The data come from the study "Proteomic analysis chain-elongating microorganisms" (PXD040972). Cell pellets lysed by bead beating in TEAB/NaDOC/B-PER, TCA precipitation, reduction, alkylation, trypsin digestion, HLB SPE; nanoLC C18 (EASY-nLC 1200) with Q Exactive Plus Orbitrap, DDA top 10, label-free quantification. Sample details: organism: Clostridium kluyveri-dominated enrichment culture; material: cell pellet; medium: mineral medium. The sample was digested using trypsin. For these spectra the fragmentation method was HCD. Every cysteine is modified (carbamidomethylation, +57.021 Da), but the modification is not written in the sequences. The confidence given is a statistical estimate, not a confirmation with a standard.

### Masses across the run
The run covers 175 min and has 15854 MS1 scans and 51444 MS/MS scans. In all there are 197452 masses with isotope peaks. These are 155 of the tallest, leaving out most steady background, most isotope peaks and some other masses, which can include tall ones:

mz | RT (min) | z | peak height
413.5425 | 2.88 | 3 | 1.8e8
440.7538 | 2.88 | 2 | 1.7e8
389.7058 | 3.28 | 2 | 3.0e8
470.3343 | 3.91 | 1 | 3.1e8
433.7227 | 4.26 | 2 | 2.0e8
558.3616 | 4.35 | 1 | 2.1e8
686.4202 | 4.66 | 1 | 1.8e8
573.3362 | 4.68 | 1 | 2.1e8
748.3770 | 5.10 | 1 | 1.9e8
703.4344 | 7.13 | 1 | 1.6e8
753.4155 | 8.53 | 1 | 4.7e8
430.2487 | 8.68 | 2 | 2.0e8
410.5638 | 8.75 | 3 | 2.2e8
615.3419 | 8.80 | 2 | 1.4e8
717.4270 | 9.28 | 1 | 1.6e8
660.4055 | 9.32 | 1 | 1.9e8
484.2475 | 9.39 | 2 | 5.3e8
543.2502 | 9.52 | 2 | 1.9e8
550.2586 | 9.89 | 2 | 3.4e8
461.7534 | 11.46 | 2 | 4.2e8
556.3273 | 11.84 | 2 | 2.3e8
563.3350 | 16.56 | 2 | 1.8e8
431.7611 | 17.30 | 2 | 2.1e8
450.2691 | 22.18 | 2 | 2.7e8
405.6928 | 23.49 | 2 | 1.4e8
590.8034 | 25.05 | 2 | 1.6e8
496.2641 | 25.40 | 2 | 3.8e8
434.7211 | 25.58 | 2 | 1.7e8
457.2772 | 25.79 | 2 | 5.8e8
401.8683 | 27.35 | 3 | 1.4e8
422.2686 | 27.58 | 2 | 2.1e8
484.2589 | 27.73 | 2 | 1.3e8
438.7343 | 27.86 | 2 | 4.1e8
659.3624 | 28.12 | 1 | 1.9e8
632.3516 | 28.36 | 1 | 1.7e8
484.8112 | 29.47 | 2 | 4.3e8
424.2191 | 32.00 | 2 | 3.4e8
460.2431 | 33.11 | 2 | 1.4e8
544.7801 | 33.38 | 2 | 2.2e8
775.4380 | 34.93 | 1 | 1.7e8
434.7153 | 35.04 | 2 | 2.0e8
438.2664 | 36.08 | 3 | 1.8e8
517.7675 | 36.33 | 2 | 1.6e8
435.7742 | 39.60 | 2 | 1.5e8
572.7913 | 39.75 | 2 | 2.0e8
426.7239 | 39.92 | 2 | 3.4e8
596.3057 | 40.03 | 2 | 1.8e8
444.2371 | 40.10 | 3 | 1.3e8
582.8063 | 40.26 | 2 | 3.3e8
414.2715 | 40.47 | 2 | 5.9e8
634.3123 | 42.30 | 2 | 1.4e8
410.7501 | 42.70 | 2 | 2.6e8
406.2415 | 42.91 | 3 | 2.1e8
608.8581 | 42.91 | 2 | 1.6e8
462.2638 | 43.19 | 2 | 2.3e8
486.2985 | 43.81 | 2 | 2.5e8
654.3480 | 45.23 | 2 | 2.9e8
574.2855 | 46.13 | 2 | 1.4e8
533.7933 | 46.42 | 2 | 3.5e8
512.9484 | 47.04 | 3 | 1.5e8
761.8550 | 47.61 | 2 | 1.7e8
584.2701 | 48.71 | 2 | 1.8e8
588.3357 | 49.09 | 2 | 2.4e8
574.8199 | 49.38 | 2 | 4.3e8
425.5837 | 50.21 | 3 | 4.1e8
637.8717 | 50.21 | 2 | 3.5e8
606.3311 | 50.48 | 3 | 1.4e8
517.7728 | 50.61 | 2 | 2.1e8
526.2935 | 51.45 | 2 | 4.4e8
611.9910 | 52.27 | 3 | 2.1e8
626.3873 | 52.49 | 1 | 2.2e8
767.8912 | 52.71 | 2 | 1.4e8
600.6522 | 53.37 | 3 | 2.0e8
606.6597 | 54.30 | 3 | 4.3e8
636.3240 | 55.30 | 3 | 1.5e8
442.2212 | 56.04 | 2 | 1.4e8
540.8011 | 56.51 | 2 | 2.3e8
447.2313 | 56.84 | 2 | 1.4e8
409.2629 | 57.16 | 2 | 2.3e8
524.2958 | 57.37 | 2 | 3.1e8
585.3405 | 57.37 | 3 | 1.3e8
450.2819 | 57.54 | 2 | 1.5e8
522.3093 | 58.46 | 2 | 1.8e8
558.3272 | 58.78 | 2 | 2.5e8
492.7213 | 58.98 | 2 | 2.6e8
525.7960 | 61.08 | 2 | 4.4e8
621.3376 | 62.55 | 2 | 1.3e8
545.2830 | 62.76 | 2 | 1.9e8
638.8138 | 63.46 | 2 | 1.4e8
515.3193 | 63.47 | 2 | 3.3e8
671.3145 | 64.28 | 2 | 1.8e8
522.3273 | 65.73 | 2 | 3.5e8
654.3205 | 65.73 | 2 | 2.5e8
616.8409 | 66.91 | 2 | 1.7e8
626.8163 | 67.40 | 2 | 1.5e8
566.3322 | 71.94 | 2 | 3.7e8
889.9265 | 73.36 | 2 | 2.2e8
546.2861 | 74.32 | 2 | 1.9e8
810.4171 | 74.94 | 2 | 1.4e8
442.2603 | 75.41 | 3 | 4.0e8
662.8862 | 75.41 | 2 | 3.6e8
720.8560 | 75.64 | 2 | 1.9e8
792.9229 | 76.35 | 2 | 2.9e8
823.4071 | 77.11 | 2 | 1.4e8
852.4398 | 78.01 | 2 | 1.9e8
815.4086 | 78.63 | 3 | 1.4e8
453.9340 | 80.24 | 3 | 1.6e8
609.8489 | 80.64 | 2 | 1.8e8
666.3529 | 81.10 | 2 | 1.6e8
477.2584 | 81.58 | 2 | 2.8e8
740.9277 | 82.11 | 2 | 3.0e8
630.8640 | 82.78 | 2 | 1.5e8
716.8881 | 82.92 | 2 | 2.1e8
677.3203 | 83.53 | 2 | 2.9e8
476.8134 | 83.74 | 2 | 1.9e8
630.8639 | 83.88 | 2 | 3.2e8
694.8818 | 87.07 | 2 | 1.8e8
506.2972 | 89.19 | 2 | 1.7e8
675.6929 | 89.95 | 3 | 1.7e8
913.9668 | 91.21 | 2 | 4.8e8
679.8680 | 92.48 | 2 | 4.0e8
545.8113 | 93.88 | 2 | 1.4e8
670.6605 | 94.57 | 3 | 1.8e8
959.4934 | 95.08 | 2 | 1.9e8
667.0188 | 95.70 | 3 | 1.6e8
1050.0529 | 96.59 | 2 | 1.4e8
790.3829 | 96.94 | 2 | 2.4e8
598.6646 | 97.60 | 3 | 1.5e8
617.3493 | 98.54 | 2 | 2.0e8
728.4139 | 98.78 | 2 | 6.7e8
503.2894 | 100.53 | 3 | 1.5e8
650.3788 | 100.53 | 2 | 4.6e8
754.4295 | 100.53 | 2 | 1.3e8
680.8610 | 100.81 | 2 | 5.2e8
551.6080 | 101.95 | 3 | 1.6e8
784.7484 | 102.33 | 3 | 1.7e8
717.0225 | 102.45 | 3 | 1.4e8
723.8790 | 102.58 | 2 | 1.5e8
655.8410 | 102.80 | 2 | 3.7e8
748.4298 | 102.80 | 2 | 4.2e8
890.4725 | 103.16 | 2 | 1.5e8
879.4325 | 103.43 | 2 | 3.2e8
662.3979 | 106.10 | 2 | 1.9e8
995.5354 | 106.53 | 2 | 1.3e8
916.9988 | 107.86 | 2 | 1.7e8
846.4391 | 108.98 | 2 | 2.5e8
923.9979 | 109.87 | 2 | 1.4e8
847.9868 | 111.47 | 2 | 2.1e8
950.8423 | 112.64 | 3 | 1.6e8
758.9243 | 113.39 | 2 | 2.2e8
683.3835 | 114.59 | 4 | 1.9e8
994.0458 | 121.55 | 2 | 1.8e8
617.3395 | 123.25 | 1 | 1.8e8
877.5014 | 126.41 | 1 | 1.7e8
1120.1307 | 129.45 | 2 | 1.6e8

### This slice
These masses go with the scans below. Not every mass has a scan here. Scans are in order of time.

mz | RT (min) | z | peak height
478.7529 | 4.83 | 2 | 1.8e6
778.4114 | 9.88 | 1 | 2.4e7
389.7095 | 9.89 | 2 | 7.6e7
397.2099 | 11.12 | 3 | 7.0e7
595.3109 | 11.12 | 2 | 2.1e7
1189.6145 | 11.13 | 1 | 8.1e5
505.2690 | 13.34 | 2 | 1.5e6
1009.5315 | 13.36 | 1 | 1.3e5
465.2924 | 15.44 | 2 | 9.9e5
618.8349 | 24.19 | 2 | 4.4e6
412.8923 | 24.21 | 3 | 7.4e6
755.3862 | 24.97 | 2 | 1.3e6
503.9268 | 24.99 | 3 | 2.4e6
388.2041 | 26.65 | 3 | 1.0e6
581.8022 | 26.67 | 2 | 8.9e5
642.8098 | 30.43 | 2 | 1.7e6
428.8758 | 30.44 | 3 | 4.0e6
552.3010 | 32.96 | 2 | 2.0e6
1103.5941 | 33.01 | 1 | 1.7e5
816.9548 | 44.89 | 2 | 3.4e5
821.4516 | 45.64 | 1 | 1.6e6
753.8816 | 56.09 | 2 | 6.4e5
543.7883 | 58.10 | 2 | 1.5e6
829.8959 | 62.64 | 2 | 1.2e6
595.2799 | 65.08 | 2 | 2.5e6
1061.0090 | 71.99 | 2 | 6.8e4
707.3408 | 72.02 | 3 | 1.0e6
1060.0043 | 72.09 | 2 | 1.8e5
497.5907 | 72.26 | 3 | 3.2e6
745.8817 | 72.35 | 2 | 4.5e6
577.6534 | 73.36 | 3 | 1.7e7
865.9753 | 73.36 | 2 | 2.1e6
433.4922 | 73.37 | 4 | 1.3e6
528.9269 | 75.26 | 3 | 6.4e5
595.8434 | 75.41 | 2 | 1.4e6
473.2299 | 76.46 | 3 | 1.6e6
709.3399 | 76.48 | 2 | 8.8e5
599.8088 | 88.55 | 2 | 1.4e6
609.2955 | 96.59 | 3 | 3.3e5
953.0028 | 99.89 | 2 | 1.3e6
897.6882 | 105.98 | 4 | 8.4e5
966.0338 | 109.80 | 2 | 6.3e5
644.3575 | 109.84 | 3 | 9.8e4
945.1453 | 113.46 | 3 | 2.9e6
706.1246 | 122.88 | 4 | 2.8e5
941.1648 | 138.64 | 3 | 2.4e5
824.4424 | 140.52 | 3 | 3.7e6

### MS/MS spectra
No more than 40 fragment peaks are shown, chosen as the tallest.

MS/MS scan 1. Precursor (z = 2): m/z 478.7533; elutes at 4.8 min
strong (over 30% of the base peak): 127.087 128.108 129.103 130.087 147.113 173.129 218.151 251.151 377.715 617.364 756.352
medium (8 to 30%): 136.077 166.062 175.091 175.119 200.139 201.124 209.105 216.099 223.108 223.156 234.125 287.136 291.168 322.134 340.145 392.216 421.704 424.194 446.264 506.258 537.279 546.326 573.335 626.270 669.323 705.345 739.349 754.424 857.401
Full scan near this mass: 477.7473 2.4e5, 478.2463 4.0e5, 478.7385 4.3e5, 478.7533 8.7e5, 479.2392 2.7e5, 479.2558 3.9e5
First choice: MHNKDIAK
Probability correct: 70%
Other candidates: other [30%]
Assignments: 129.10 -> y1-H2O, 130.09 -> y1-NH3, 147.11 -> y1, 200.14 -> y2-H2O, 201.12 -> y2-NH3, 218.15 -> y2, 446.26 -> y4, 626.27 -> b5, 739.35 -> b6

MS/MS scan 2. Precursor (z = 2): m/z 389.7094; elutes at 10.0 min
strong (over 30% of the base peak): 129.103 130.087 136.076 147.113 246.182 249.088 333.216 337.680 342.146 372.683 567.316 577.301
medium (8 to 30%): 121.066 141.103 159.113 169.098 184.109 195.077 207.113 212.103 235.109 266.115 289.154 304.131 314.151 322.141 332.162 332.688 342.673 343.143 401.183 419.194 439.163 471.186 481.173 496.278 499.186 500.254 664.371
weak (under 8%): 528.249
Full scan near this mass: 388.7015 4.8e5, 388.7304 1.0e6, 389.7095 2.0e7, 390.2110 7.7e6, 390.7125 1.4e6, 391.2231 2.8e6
First choice: NPAYSVK
Probability correct: 99%
Assignments: 129.10 -> y1-H2O, 130.09 -> y1-NH3, 136.08 -> immonium Y, 141.10 -> internal PA-CO, 147.11 -> y1, 169.10 -> internal PA, 184.11 -> a2, 195.08 -> b2-NH3, 207.11 -> internal AY-CO, 212.10 -> b2, 235.11 -> internal AY, 246.18 -> y2, 266.12 -> b3-NH3, 304.13 -> internal AYS-H2O, 322.14 -> internal AYS, 332.16 -> internal PAY, 332.69 -> y6 2+, 333.22 -> y3, 419.19 -> internal PAYS, 496.28 -> y4, 567.32 -> y5, 664.37 -> y6

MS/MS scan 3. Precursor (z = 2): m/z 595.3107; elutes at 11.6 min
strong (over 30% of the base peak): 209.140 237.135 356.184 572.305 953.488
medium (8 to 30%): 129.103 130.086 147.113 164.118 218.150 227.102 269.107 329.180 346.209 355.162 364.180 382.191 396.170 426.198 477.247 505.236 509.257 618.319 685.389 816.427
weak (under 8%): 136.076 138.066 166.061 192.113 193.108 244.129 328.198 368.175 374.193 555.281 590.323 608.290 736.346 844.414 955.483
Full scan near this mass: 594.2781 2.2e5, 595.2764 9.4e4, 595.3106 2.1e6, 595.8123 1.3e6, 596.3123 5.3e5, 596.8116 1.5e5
First choice: HVHMLPEQAK
Probability correct: 99%
Assignments: 129.10 -> y1-H2O, 130.09 -> y1-NH3, 147.11 -> y1, 209.14 -> a2, 218.15 -> y2, 227.10 -> internal PE, 237.14 -> b2, 269.11 -> internal HM, 328.20 -> y3-H2O, 329.18 -> y3-NH3, 346.21 -> y3, 355.16 -> internal PEQ, 356.18 -> b3-H2O, 368.18 -> internal VHM, 374.19 -> b3, 382.19 -> internal HML, 426.20 -> internal PEQA, 477.25 -> y8 2+, 505.24 -> b4, 555.28 -> y5-NH3, 572.31 -> y5, 590.32 -> a5, 618.32 -> b5, 685.39 -> y6, 816.43 -> y7, 844.41 -> b7, 953.49 -> y8

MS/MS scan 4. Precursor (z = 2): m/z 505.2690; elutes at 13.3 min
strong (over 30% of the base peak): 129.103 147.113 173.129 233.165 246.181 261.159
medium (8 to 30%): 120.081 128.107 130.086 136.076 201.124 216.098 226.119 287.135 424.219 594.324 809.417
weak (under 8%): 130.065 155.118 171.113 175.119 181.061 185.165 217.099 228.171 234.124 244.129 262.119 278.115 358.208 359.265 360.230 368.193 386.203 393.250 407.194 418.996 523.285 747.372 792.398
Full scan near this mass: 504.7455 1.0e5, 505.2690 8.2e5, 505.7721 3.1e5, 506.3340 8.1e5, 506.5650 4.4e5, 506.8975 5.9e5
First choice: TVSQAVYNK
Probability correct: 99%
Assignments: 129.10 -> y1-H2O, 130.09 -> y1-NH3, 136.08 -> immonium Y, 147.11 -> y1, 171.11 -> internal AV, 173.13 -> a2, 201.12 -> b2, 216.10 -> internal SQ, 244.13 -> y2-NH3, 261.16 -> y2, 278.12 -> internal YN, 287.14 -> internal SQA, 386.20 -> internal VSQA, 407.19 -> y3-NH3, 424.22 -> y3, 523.29 -> y4, 594.32 -> y5, 809.42 -> y7

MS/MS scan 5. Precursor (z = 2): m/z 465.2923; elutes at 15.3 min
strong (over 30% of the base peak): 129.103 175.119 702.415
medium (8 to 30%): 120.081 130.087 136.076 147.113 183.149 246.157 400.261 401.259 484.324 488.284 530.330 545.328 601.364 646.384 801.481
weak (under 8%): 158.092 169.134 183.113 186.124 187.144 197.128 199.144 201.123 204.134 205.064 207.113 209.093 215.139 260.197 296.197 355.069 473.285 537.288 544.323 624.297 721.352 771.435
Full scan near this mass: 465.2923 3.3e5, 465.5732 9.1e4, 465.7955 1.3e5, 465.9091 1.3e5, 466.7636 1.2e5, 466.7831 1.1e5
First choice: KVTIIEAR
Probability correct: 99%
Assignments: 158.09 -> y1-NH3, 175.12 -> y1, 246.16 -> y2, 488.28 -> y4, 601.36 -> y5, 702.42 -> y6, 801.48 -> y7

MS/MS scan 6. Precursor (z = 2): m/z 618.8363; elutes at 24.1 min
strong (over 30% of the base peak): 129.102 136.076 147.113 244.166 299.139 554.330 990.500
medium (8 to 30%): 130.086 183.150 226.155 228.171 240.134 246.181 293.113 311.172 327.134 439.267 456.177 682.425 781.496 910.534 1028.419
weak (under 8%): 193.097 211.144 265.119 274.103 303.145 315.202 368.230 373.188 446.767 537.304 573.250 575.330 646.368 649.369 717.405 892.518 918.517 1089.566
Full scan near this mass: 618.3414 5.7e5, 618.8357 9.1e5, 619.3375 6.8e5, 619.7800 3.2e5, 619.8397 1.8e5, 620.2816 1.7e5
First choice: YYEVKPAAAPK
Probability correct: 99%
Assignments: 129.10 -> y1-H2O, 130.09 -> y1-NH3, 136.08 -> immonium Y, 147.11 -> y1, 226.16 -> y2-H2O, 228.17 -> internal VK, 240.13 -> internal PAA, 244.17 -> y2, 265.12 -> internal YE-CO, 293.11 -> internal YE, 299.14 -> a2, 311.17 -> internal PAAA, 315.20 -> y3, 327.13 -> b2, 368.23 -> y4-H2O, 446.77 -> y9-H2O 2+, 456.18 -> b3, 537.30 -> y10 2+, 554.33 -> y6, 682.43 -> y7, 781.50 -> y8, 892.52 -> y9-H2O, 910.53 -> y9

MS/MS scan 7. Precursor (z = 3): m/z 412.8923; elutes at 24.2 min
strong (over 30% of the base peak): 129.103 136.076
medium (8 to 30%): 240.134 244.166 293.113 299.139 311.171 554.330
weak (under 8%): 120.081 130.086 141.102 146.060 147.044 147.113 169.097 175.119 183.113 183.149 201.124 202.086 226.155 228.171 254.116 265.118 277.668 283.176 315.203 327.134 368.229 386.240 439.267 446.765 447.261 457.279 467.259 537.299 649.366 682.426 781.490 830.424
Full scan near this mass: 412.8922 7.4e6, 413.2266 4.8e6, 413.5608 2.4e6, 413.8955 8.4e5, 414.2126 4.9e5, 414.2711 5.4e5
Same neutral mass as scan 6, at another charge and at about the same time. Shared peaks include scan 6's b2, y1, y2, y3, y6, y7, y8 and y10 2+.
First choice: YYEVKPAAAPK
Probability correct: 99%
Assignments: 129.10 -> y1-H2O, 130.09 -> y1-NH3, 136.08 -> immonium Y, 141.10 -> internal PA-CO, 147.11 -> y1, 169.10 -> internal PA, 226.16 -> y2-H2O, 228.17 -> internal VK, 240.13 -> internal PAA, 244.17 -> y2, 265.12 -> internal YE-CO, 277.67 -> y6 2+, 293.11 -> internal YE, 299.14 -> a2, 311.17 -> internal PAAA, 315.20 -> y3, 327.13 -> b2, 368.23 -> y4-H2O, 386.24 -> y4, 446.77 -> y9-H2O 2+, 447.26 -> y9-NH3 2+, 457.28 -> y5, 537.30 -> y10 2+, 554.33 -> y6, 682.43 -> y7, 781.49 -> y8

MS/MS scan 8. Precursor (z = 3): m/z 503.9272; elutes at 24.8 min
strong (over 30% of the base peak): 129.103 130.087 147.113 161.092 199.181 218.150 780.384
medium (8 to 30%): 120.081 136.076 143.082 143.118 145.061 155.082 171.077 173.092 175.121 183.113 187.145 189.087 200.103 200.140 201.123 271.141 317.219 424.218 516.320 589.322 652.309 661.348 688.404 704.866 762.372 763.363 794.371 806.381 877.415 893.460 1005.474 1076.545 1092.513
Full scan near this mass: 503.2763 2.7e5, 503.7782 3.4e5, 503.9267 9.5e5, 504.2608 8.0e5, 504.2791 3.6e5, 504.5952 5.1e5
First choice: TSGADRYATAAQVAK
Probability correct: 99%
Assignments: 129.10 -> y1-H2O, 130.09 -> y1-NH3, 136.08 -> immonium Y, 143.08 -> internal AA, 145.06 -> internal SG, 147.11 -> y1, 155.08 -> internal AT-H2O, 161.09 -> a2, 171.08 -> b2-H2O, 173.09 -> internal AT, 189.09 -> b2, 200.10 -> internal AQ, 200.14 -> y2-H2O, 201.12 -> y2-NH3, 218.15 -> y2, 271.14 -> internal AAQ, 317.22 -> y3, 516.32 -> y5, 661.35 -> y13 2+, 688.40 -> y7, 704.87 -> y14 2+

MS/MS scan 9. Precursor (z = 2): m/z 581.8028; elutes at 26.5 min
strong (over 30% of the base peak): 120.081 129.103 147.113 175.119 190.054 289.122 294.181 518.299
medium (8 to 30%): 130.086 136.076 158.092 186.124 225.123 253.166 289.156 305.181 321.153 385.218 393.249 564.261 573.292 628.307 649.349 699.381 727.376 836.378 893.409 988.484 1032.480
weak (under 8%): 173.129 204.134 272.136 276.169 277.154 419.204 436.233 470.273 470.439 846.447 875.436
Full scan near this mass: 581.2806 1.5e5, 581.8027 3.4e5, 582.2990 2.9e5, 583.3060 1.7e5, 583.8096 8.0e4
First choice: IRDENVFNR
Probability correct: 99%
Assignments: 120.08 -> immonium F, 158.09 -> y1-NH3, 175.12 -> y1, 253.17 -> b2-NH3, 272.14 -> y2-NH3, 289.16 -> y2, 385.22 -> b3, 419.20 -> y3-NH3, 436.23 -> y3, 573.29 -> p-NH3 2+, 628.31 -> b5, 649.35 -> y5, 699.38 -> a6, 727.38 -> b6, 893.41 -> y7, 988.48 -> b8, 1032.48 -> y8-NH3

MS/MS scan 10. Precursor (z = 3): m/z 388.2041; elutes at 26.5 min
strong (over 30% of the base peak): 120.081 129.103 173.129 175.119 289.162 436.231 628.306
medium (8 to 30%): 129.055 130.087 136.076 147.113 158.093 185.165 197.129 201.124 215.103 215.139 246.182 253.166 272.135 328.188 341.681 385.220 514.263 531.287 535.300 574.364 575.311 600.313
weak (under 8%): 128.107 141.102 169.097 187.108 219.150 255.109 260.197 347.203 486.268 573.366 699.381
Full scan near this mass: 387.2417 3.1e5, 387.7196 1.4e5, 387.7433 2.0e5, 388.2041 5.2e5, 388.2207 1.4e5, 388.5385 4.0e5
The same neutral mass as scan 9, at another charge and at about the same time. Recurring here: scan 9's b3, b5, y1, y2 and y3.
First choice: IRDENVFNR
Probability correct: 99%
Assignments: 120.08 -> immonium F, 158.09 -> y1-NH3, 175.12 -> y1, 253.17 -> b2-NH3, 272.14 -> y2-NH3, 289.16 -> y2, 385.22 -> b3, 436.23 -> y3, 486.27 -> a4, 514.26 -> b4, 535.30 -> y4, 600.31 -> a5, 628.31 -> b5

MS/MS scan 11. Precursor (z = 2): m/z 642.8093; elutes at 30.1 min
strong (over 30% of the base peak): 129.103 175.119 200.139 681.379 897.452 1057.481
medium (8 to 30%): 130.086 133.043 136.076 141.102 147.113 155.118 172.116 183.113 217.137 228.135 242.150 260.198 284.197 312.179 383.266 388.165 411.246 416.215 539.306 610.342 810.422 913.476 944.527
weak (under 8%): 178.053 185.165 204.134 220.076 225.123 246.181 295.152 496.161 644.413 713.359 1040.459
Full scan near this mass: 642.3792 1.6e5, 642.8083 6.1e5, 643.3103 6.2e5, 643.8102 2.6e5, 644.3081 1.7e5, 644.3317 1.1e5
First choice: NLCSEAAQVHR
Probability correct: 99%
Assignments: 133.04 -> immonium C(cam), 175.12 -> y1, 200.14 -> a2, 228.14 -> b2, 295.15 -> y2-NH3, 312.18 -> y2, 388.17 -> b3, 411.25 -> y3, 539.31 -> y4, 610.34 -> y5, 681.38 -> y6, 810.42 -> y7, 897.45 -> y8, 1040.46 -> y9-NH3, 1057.48 -> y9

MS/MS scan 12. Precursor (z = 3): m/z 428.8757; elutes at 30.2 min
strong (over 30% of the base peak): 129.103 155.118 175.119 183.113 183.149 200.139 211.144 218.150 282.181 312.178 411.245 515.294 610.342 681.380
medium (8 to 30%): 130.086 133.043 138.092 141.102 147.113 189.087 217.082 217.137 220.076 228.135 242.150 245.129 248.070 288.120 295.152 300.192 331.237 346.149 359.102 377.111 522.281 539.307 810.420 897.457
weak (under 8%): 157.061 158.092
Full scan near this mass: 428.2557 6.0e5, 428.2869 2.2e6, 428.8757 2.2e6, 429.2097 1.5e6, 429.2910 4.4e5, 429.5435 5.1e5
Same neutral mass as scan 11, at another charge and at about the same time. Recurring here: that scan's y1, y2, y3, y4, y5, y6, y7 and y8.
First choice: NLCSEAAQVHR
Probability correct: 99%
Assignments: 133.04 -> immonium C(cam), 158.09 -> y1-NH3, 175.12 -> y1, 189.09 -> internal SE-CO, 200.14 -> a2, 217.08 -> internal SE, 220.08 -> internal CS-CO, 228.14 -> b2, 248.07 -> internal CS, 288.12 -> internal SEA, 295.15 -> y2-NH3, 312.18 -> y2, 359.10 -> internal CSE-H2O, 377.11 -> internal CSE, 411.25 -> y3, 522.28 -> y4-NH3, 539.31 -> y4, 610.34 -> y5, 681.38 -> y6, 810.42 -> y7, 897.46 -> y8

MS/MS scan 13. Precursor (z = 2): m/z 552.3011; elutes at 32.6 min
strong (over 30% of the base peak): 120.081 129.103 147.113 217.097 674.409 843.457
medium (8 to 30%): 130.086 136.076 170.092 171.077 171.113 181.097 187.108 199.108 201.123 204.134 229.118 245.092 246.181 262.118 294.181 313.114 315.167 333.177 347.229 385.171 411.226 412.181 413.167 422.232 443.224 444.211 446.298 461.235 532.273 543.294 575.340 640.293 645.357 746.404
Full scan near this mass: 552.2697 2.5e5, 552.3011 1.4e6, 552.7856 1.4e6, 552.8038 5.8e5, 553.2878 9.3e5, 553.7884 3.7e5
First choice: QSDVVEVTVK
Probability correct: 99%
Assignments: 129.10 -> y1-H2O, 130.09 -> y1-NH3, 147.11 -> y1, 246.18 -> y2, 313.11 -> b3-H2O, 347.23 -> y3, 412.18 -> b4-H2O, 413.17 -> b4-NH3, 446.30 -> y4, 543.29 -> p-H2O 2+, 575.34 -> y5, 640.29 -> b6-H2O, 674.41 -> y6

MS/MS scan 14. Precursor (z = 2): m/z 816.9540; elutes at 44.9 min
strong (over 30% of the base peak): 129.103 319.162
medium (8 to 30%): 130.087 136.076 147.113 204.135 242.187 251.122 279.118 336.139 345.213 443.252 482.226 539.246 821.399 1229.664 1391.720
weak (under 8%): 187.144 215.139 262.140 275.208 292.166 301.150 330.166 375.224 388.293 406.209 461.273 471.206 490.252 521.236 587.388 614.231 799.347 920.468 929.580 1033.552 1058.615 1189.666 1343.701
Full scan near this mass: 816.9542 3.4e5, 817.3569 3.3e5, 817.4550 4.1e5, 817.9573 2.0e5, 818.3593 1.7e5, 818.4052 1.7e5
First choice: LKSDMETQIAQLKK
Probability correct: 99%
Assignments: 129.10 -> y1-H2O, 130.09 -> y1-NH3, 147.11 -> y1, 242.19 -> b2, 275.21 -> y2, 388.29 -> y3, 587.39 -> y5, 929.58 -> y8, 1058.62 -> y9, 1189.67 -> y10, 1391.72 -> y12

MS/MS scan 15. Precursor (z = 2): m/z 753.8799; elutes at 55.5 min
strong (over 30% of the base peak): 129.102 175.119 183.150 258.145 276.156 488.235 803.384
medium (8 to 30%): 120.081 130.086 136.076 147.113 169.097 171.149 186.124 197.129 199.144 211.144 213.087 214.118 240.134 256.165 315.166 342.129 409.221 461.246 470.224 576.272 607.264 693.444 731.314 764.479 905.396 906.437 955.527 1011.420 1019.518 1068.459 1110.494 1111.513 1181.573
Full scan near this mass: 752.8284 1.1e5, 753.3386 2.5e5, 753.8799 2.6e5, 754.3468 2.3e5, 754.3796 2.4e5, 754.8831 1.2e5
First choice: KADMVM(+15.99)TLIPDEK
Probability correct: 50%
Other candidates: KADM(+15.99)VMTLIPDEK [40%]
The peaks do not settle the modification site.
Assignments for the leading candidate: 129.10 -> y1-H2O, 130.09 -> y1-NH3, 147.11 -> y1, 258.15 -> y2-H2O, 276.16 -> y2, 315.17 -> b3, 342.13 -> internal PDE, 461.25 -> internal VM(+15.99)TL, 470.22 -> y4-H2O, 488.24 -> y4, 906.44 -> b8, 955.53 -> b9-CH4SO, 1019.52 -> b9

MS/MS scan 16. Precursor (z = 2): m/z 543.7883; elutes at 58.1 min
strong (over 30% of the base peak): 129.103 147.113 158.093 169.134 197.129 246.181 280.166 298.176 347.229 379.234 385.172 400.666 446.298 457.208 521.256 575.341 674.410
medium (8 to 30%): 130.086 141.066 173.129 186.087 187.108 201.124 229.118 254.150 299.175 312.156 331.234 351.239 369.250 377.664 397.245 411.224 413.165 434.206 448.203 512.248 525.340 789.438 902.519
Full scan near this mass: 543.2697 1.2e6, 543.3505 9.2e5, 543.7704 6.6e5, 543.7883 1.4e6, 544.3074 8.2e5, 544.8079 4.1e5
Against scan 13, this peptide measures about 17.03 Da lighter. The peaks in common include scan 13's y1, y2, y3, y4, y5 and y6.
First choice: (-17.03)-QSDVVEVTVK
Probability correct: 98%
Assignments: 129.10 -> y1-H2O, 130.09 -> y1-NH3, 147.11 -> y1, 246.18 -> y2, 347.23 -> y3, 385.17 -> a4, 413.17 -> b4, 446.30 -> y4, 575.34 -> y5, 674.41 -> y6

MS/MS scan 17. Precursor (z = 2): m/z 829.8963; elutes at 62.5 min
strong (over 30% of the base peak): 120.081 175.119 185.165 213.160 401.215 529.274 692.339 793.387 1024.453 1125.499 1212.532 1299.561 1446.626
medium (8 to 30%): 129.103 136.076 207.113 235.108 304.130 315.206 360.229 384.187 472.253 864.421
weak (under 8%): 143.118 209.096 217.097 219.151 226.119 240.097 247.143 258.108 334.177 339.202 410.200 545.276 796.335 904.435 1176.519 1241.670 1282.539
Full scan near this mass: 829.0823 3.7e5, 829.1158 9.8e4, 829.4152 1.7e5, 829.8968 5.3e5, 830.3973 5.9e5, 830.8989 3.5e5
First choice: IVFSSTCATYGAPER
Probability correct: 99%
Assignments: 120.08 -> immonium F, 136.08 -> immonium Y, 175.12 -> y1, 185.17 -> a2, 207.11 -> internal FS-CO, 213.16 -> b2, 217.10 -> internal FS-H2O, 219.15 -> internal VF-CO, 226.12 -> internal GAP, 235.11 -> internal FS, 247.14 -> internal VF, 334.18 -> internal VFS, 360.23 -> b3, 384.19 -> y3-NH3, 401.22 -> y3, 472.25 -> y4, 529.27 -> y5, 692.34 -> y6, 793.39 -> y7, 864.42 -> y8, 1024.45 -> y9, 1125.50 -> y10, 1212.53 -> y11, 1282.54 -> y12-NH3, 1299.56 -> y12, 1446.63 -> y13

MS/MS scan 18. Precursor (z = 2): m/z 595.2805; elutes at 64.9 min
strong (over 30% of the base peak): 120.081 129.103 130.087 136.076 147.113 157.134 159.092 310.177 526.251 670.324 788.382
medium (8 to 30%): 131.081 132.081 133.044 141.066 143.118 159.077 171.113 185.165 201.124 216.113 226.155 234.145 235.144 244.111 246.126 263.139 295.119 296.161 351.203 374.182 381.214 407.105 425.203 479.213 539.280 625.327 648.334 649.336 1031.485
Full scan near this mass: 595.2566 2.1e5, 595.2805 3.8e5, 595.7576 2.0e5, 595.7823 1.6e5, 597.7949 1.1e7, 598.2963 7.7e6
First choice: GTGWYVTDYK
Probability correct: 99%
Assignments: 129.10 -> y1-H2O, 130.09 -> y1-NH3, 131.08 -> a2, 136.08 -> immonium Y, 141.07 -> b2-H2O, 147.11 -> y1, 159.08 -> b2, 159.09 -> immonium W, 201.12 -> internal VT, 235.14 -> internal YV-CO, 263.14 -> internal YV, 310.18 -> y2, 425.20 -> y3, 479.21 -> internal YVTD, 526.25 -> y4, 788.38 -> y6, 1031.49 -> y8

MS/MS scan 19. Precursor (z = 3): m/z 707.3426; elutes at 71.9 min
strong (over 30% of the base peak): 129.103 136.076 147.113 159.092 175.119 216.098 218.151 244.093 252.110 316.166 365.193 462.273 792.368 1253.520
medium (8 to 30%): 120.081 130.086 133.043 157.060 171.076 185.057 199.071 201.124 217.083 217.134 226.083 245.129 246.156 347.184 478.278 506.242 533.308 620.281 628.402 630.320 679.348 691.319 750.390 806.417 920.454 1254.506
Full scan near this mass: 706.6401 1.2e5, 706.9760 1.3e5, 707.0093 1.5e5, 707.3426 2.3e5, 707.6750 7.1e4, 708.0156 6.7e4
First choice: HNIISNASCTTNCLAPFAK at M+1
Probability correct: 99%
Assignments: 120.08 -> immonium F, 129.10 -> y1-H2O, 130.09 -> y1-NH3, 133.04 -> immonium C(cam), 147.11 -> y1, 201.12 -> y2-NH3, 218.15 -> y2, 252.11 -> b2, 316.17 -> internal APF, 347.18 -> b3-H2O, 365.19 -> b3, 462.27 -> y4, 478.28 -> b4, 533.31 -> y5, 679.35 -> b6, 750.39 -> b7, 806.42 -> y7, 920.45 -> y8

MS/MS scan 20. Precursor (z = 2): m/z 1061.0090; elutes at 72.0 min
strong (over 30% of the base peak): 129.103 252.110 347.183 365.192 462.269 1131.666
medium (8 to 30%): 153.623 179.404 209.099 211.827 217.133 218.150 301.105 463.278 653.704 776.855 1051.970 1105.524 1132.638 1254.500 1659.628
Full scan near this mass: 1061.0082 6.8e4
First choice: HNIISNASCTTNCLAPFAK at M+2
Probability correct: 60%
Other candidates: other [40%]
Assignments: 129.10 -> y1-H2O, 218.15 -> y2, 252.11 -> b2, 347.18 -> b3-H2O, 365.19 -> b3, 462.27 -> y4, 1105.52 -> y10-NH3

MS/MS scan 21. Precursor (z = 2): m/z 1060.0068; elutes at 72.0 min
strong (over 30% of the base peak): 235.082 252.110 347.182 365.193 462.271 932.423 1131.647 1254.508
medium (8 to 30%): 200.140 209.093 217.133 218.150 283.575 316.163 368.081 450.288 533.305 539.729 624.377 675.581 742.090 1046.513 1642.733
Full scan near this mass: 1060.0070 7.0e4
First choice: HNIISNASCTTNCLAPFAK
Probability correct: 90%
Assignments: 200.14 -> y2-H2O, 218.15 -> y2, 235.08 -> b2-NH3, 252.11 -> b2, 316.16 -> internal APF, 347.18 -> b3-H2O, 365.19 -> b3, 462.27 -> y4, 533.31 -> y5

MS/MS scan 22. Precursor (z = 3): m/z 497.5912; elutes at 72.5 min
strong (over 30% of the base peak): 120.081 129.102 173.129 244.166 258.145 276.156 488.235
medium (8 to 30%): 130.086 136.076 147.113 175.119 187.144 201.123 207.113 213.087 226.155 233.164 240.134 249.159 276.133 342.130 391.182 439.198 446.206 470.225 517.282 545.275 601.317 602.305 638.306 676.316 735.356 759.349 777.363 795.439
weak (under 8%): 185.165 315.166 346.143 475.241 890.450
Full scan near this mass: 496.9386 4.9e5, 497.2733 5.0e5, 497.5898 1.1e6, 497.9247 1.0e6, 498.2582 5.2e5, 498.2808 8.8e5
First choice: KADMVMTLIPDEK
Probability correct: 99%
Assignments: 129.10 -> y1-H2O, 130.09 -> y1-NH3, 147.11 -> y1, 258.15 -> y2-H2O, 276.16 -> y2, 315.17 -> b3, 342.13 -> internal PDE, 346.14 -> internal DMV, 391.18 -> y3, 446.21 -> b4, 470.23 -> y4-H2O, 488.24 -> y4, 517.28 -> a5, 545.28 -> b5, 601.32 -> y5, 676.32 -> b6, 759.35 -> b7-H2O, 777.36 -> b7, 890.45 -> b8

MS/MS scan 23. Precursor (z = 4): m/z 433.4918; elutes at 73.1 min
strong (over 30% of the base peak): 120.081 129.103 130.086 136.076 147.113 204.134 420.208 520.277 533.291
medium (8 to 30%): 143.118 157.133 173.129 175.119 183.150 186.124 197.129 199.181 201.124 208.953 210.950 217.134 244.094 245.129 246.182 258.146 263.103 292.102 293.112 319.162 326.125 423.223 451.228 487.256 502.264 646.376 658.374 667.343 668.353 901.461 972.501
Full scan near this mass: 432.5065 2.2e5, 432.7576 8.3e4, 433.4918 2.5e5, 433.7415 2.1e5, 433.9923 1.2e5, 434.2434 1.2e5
First choice: RKEMLQDIAILTDGK
Probability correct: 99%
Assignments: 129.10 -> y1-H2O, 130.09 -> y1-NH3, 147.11 -> y1, 186.12 -> y2-H2O, 204.13 -> y2, 258.15 -> y5-H2O 2+, 319.16 -> y3, 420.21 -> y4, 451.23 -> b7 2+, 533.29 -> y5, 646.38 -> y6, 658.37 -> b5, 901.46 -> b7

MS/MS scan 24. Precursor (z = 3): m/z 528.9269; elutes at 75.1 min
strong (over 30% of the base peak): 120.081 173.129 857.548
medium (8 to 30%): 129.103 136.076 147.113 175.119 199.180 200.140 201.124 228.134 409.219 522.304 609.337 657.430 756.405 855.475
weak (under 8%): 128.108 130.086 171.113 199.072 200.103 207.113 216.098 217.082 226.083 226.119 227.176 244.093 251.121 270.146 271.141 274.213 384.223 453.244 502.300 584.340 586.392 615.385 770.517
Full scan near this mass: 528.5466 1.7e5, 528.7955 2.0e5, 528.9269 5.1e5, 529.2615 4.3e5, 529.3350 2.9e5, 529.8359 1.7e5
First choice: NEDENKVFSISFR
Probability correct: 99%
Assignments: 120.08 -> immonium F, 175.12 -> y1, 216.10 -> a2, 226.08 -> b2-H2O, 244.09 -> b2, 409.22 -> y3, 522.30 -> y4, 609.34 -> y5, 756.41 -> y6, 855.48 -> y7

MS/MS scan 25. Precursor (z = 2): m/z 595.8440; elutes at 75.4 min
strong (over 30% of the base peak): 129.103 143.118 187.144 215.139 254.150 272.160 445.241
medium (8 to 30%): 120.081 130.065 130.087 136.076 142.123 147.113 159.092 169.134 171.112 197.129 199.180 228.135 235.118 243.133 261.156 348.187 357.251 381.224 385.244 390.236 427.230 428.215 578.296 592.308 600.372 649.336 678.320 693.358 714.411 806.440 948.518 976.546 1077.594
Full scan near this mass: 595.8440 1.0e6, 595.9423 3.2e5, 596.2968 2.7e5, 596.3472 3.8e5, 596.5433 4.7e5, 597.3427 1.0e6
First choice: ITGLITFPSNK
Probability correct: 99%
Assignments: 120.08 -> immonium F, 129.10 -> y1-H2O, 130.09 -> y1-NH3, 143.12 -> internal GL-CO, 147.11 -> y1, 171.11 -> internal GL, 187.14 -> a2, 197.13 -> b2-H2O, 215.14 -> b2, 254.15 -> b3-H2O, 261.16 -> y2, 272.16 -> b3, 348.19 -> y3, 357.25 -> a4, 385.24 -> b4, 427.23 -> y4-H2O, 428.22 -> y4-NH3, 445.24 -> y4, 592.31 -> y5, 693.36 -> y6, 806.44 -> y7, 976.55 -> y9, 1077.59 -> y10

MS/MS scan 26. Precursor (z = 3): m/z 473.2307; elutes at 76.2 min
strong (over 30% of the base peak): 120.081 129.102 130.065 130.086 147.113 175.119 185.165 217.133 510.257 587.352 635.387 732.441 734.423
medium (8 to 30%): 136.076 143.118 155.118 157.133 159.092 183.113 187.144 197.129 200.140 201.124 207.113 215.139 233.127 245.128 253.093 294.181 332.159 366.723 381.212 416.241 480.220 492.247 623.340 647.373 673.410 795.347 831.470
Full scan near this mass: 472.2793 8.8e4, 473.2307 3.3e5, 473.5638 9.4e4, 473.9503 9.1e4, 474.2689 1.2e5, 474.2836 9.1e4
First choice: NIHDWEIESFK
Probability correct: 98%
Assignments: 120.08 -> immonium F, 129.10 -> y1-H2O, 130.09 -> y1-NH3, 147.11 -> y1, 159.09 -> immonium W, 200.14 -> a2, 294.18 -> y2, 381.21 -> y3, 480.22 -> b4, 492.25 -> y4-H2O, 510.26 -> y4, 623.34 -> y5, 795.35 -> b6

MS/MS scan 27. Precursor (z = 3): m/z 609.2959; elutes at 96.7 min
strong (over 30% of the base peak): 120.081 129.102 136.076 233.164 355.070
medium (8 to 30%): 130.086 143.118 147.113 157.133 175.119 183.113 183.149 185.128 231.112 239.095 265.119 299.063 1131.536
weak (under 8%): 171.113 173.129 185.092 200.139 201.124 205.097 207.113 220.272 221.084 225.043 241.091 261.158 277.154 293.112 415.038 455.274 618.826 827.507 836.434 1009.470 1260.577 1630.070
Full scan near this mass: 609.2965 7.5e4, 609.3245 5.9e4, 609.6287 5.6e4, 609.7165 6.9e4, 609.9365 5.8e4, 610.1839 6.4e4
First choice: none found

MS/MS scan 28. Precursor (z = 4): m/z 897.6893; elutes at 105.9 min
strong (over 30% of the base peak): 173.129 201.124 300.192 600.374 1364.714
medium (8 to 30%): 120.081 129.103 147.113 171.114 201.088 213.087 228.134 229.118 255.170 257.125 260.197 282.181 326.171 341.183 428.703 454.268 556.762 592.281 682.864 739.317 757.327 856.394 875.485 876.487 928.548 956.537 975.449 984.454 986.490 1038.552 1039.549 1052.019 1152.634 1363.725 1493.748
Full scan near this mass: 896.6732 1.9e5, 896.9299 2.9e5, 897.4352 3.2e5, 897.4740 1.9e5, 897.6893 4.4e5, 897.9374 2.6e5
First choice: HAFEGGSAVQQAEAVMADEDNEKEIGASIPGSVIK at M+3
Probability correct: 90%
Assignments: 120.08 -> immonium F, 129.10 -> y1-H2O, 147.11 -> y1, 260.20 -> y2, 282.18 -> internal SVI-H2O, 300.19 -> internal SVI, 341.18 -> internal PGSV, 428.70 -> b9 2+, 454.27 -> internal PGSVI, 556.76 -> b11 2+, 592.28 -> b12 2+, 600.37 -> y6, 739.32 -> b8-H2O, 757.33 -> b8, 856.39 -> b9, 928.55 -> y10, 984.45 -> b10, 986.49 -> y19 2+, 1052.02 -> y20 2+, 1493.75 -> y29 2+

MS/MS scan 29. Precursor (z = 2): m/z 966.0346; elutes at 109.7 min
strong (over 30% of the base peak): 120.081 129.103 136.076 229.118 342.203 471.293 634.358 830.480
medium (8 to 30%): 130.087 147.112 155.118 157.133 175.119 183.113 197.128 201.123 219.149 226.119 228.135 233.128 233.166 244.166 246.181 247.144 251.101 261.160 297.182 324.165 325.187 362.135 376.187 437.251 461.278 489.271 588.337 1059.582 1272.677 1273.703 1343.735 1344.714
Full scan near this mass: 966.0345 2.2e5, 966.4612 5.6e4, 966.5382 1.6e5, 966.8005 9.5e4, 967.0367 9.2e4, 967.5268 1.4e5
First choice: N(+0.98)IIFVAGGVGTAPVYPQVK
Probability correct: 98%
Assignments: 120.08 -> immonium F, 129.10 -> y1-H2O, 130.09 -> y1-NH3, 136.08 -> immonium Y, 147.11 -> y1, 197.13 -> internal PV, 201.12 -> a2, 219.15 -> internal FV-CO, 226.12 -> internal PQ, 228.14 -> internal QV, 229.12 -> b2, 233.17 -> internal IF-CO, 246.18 -> y2, 247.14 -> internal FV, 261.16 -> internal IF, 325.19 -> internal PQV, 342.20 -> b3, 461.28 -> a4, 471.29 -> y4, 489.27 -> b4, 588.34 -> b5, 634.36 -> y5, 830.48 -> y7, 1059.58 -> y10, 1343.74 -> y14

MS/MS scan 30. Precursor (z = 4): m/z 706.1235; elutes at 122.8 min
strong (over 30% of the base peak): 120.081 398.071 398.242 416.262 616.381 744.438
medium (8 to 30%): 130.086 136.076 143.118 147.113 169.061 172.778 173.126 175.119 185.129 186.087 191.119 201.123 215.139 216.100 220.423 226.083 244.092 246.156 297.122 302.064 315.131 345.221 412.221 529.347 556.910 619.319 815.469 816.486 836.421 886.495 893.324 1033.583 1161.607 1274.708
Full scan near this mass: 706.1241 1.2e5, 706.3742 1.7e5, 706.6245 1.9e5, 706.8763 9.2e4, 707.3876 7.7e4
First choice: TNLTIKDFDLIEANEAFAAQSIAVAR
Probability correct: 99%
Assignments: 120.08 -> immonium F, 175.12 -> y1, 185.13 -> internal IA, 186.09 -> internal AN, 201.12 -> internal SI, 215.14 -> internal LT, 216.10 -> b2, 226.08 -> internal NE-H2O, 244.09 -> internal NE, 246.16 -> y2, 297.12 -> internal EAN-H2O, 315.13 -> internal EAN, 345.22 -> y3, 412.22 -> b4-H2O, 416.26 -> y4, 529.35 -> y5, 616.38 -> y6, 744.44 -> y7, 815.47 -> y8, 886.50 -> y9, 1033.58 -> y10, 1161.61 -> b10, 1274.71 -> b11

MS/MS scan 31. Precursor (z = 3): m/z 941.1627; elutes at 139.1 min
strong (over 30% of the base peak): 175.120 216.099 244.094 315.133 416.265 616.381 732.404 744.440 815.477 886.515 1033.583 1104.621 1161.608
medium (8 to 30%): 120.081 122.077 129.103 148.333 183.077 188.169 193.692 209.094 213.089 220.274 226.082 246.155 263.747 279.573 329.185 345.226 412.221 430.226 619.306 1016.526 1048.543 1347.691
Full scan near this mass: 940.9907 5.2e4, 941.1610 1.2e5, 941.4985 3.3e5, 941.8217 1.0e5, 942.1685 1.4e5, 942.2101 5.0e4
Same neutral mass as scan 30, at another charge, but 16 min later. Shared peaks include scan 30's y2, y3, y4, y6, y7, y8, y9 and y10.
First choice: TNLTIKDFDLIEANEAFAAQSIAVAR
Probability correct: 99%
Assignments: 120.08 -> immonium F, 175.12 -> y1, 216.10 -> b2, 226.08 -> internal NE-H2O, 244.09 -> internal NE, 246.16 -> y2, 315.13 -> internal EAN, 329.19 -> b3, 345.23 -> y3, 412.22 -> b4-H2O, 416.27 -> y4, 616.38 -> y6, 744.44 -> y7, 815.48 -> y8, 886.52 -> y9, 1033.58 -> y10, 1048.54 -> b9, 1104.62 -> y11

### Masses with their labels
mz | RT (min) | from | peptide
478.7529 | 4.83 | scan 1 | MHNKDIAK (uncertain)
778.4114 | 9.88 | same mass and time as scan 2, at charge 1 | NPAYSVK
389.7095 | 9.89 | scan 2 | NPAYSVK
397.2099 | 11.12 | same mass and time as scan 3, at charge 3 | HVHMLPEQAK
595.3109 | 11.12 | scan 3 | HVHMLPEQAK
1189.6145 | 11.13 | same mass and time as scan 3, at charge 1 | HVHMLPEQAK
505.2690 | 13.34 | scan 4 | TVSQAVYNK
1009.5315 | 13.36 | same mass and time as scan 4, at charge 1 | TVSQAVYNK
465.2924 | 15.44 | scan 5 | KVTIIEAR
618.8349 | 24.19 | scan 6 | YYEVKPAAAPK
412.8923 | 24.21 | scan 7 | YYEVKPAAAPK
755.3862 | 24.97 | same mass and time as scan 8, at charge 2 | TSGADRYATAAQVAK
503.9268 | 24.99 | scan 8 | TSGADRYATAAQVAK
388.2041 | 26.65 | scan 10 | IRDENVFNR
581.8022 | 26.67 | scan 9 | IRDENVFNR
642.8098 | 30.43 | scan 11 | NLCSEAAQVHR
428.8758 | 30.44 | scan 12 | NLCSEAAQVHR
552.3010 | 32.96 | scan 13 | QSDVVEVTVK
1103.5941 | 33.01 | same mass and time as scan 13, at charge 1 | QSDVVEVTVK
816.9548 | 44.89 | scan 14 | LKSDMETQIAQLKK
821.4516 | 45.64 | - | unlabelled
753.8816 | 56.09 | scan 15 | KADMVM(+15.99)TLIPDEK (site uncertain)
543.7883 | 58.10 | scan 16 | (-17.03)-QSDVVEVTVK
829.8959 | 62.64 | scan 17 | IVFSSTCATYGAPER
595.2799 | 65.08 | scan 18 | GTGWYVTDYK
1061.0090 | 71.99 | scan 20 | HNIISNASCTTNCLAPFAK at M+2 (uncertain)
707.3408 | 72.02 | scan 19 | HNIISNASCTTNCLAPFAK at M+1
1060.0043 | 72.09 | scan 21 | HNIISNASCTTNCLAPFAK
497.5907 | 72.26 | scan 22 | KADMVMTLIPDEK
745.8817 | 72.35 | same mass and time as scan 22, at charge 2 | KADMVMTLIPDEK
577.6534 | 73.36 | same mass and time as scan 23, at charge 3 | RKEMLQDIAILTDGK
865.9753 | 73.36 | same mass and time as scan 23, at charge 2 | RKEMLQDIAILTDGK
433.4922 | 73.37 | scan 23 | RKEMLQDIAILTDGK
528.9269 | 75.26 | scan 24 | NEDENKVFSISFR
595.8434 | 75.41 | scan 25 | ITGLITFPSNK
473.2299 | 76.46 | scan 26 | NIHDWEIESFK
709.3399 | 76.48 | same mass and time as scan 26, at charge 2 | NIHDWEIESFK
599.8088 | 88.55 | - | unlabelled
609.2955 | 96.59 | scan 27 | unlabelled
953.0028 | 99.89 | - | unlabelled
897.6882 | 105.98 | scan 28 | HAFEGGSAVQQAEAVMADEDNEKEIGASIPGSVIK at M+3
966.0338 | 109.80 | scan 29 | N(+0.98)IIFVAGGVGTAPVYPQVK
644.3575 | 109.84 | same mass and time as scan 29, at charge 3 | N(+0.98)IIFVAGGVGTAPVYPQVK
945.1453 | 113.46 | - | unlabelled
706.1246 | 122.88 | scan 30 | TNLTIKDFDLIEANEAFAAQSIAVAR
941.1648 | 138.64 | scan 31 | TNLTIKDFDLIEANEAFAAQSIAVAR
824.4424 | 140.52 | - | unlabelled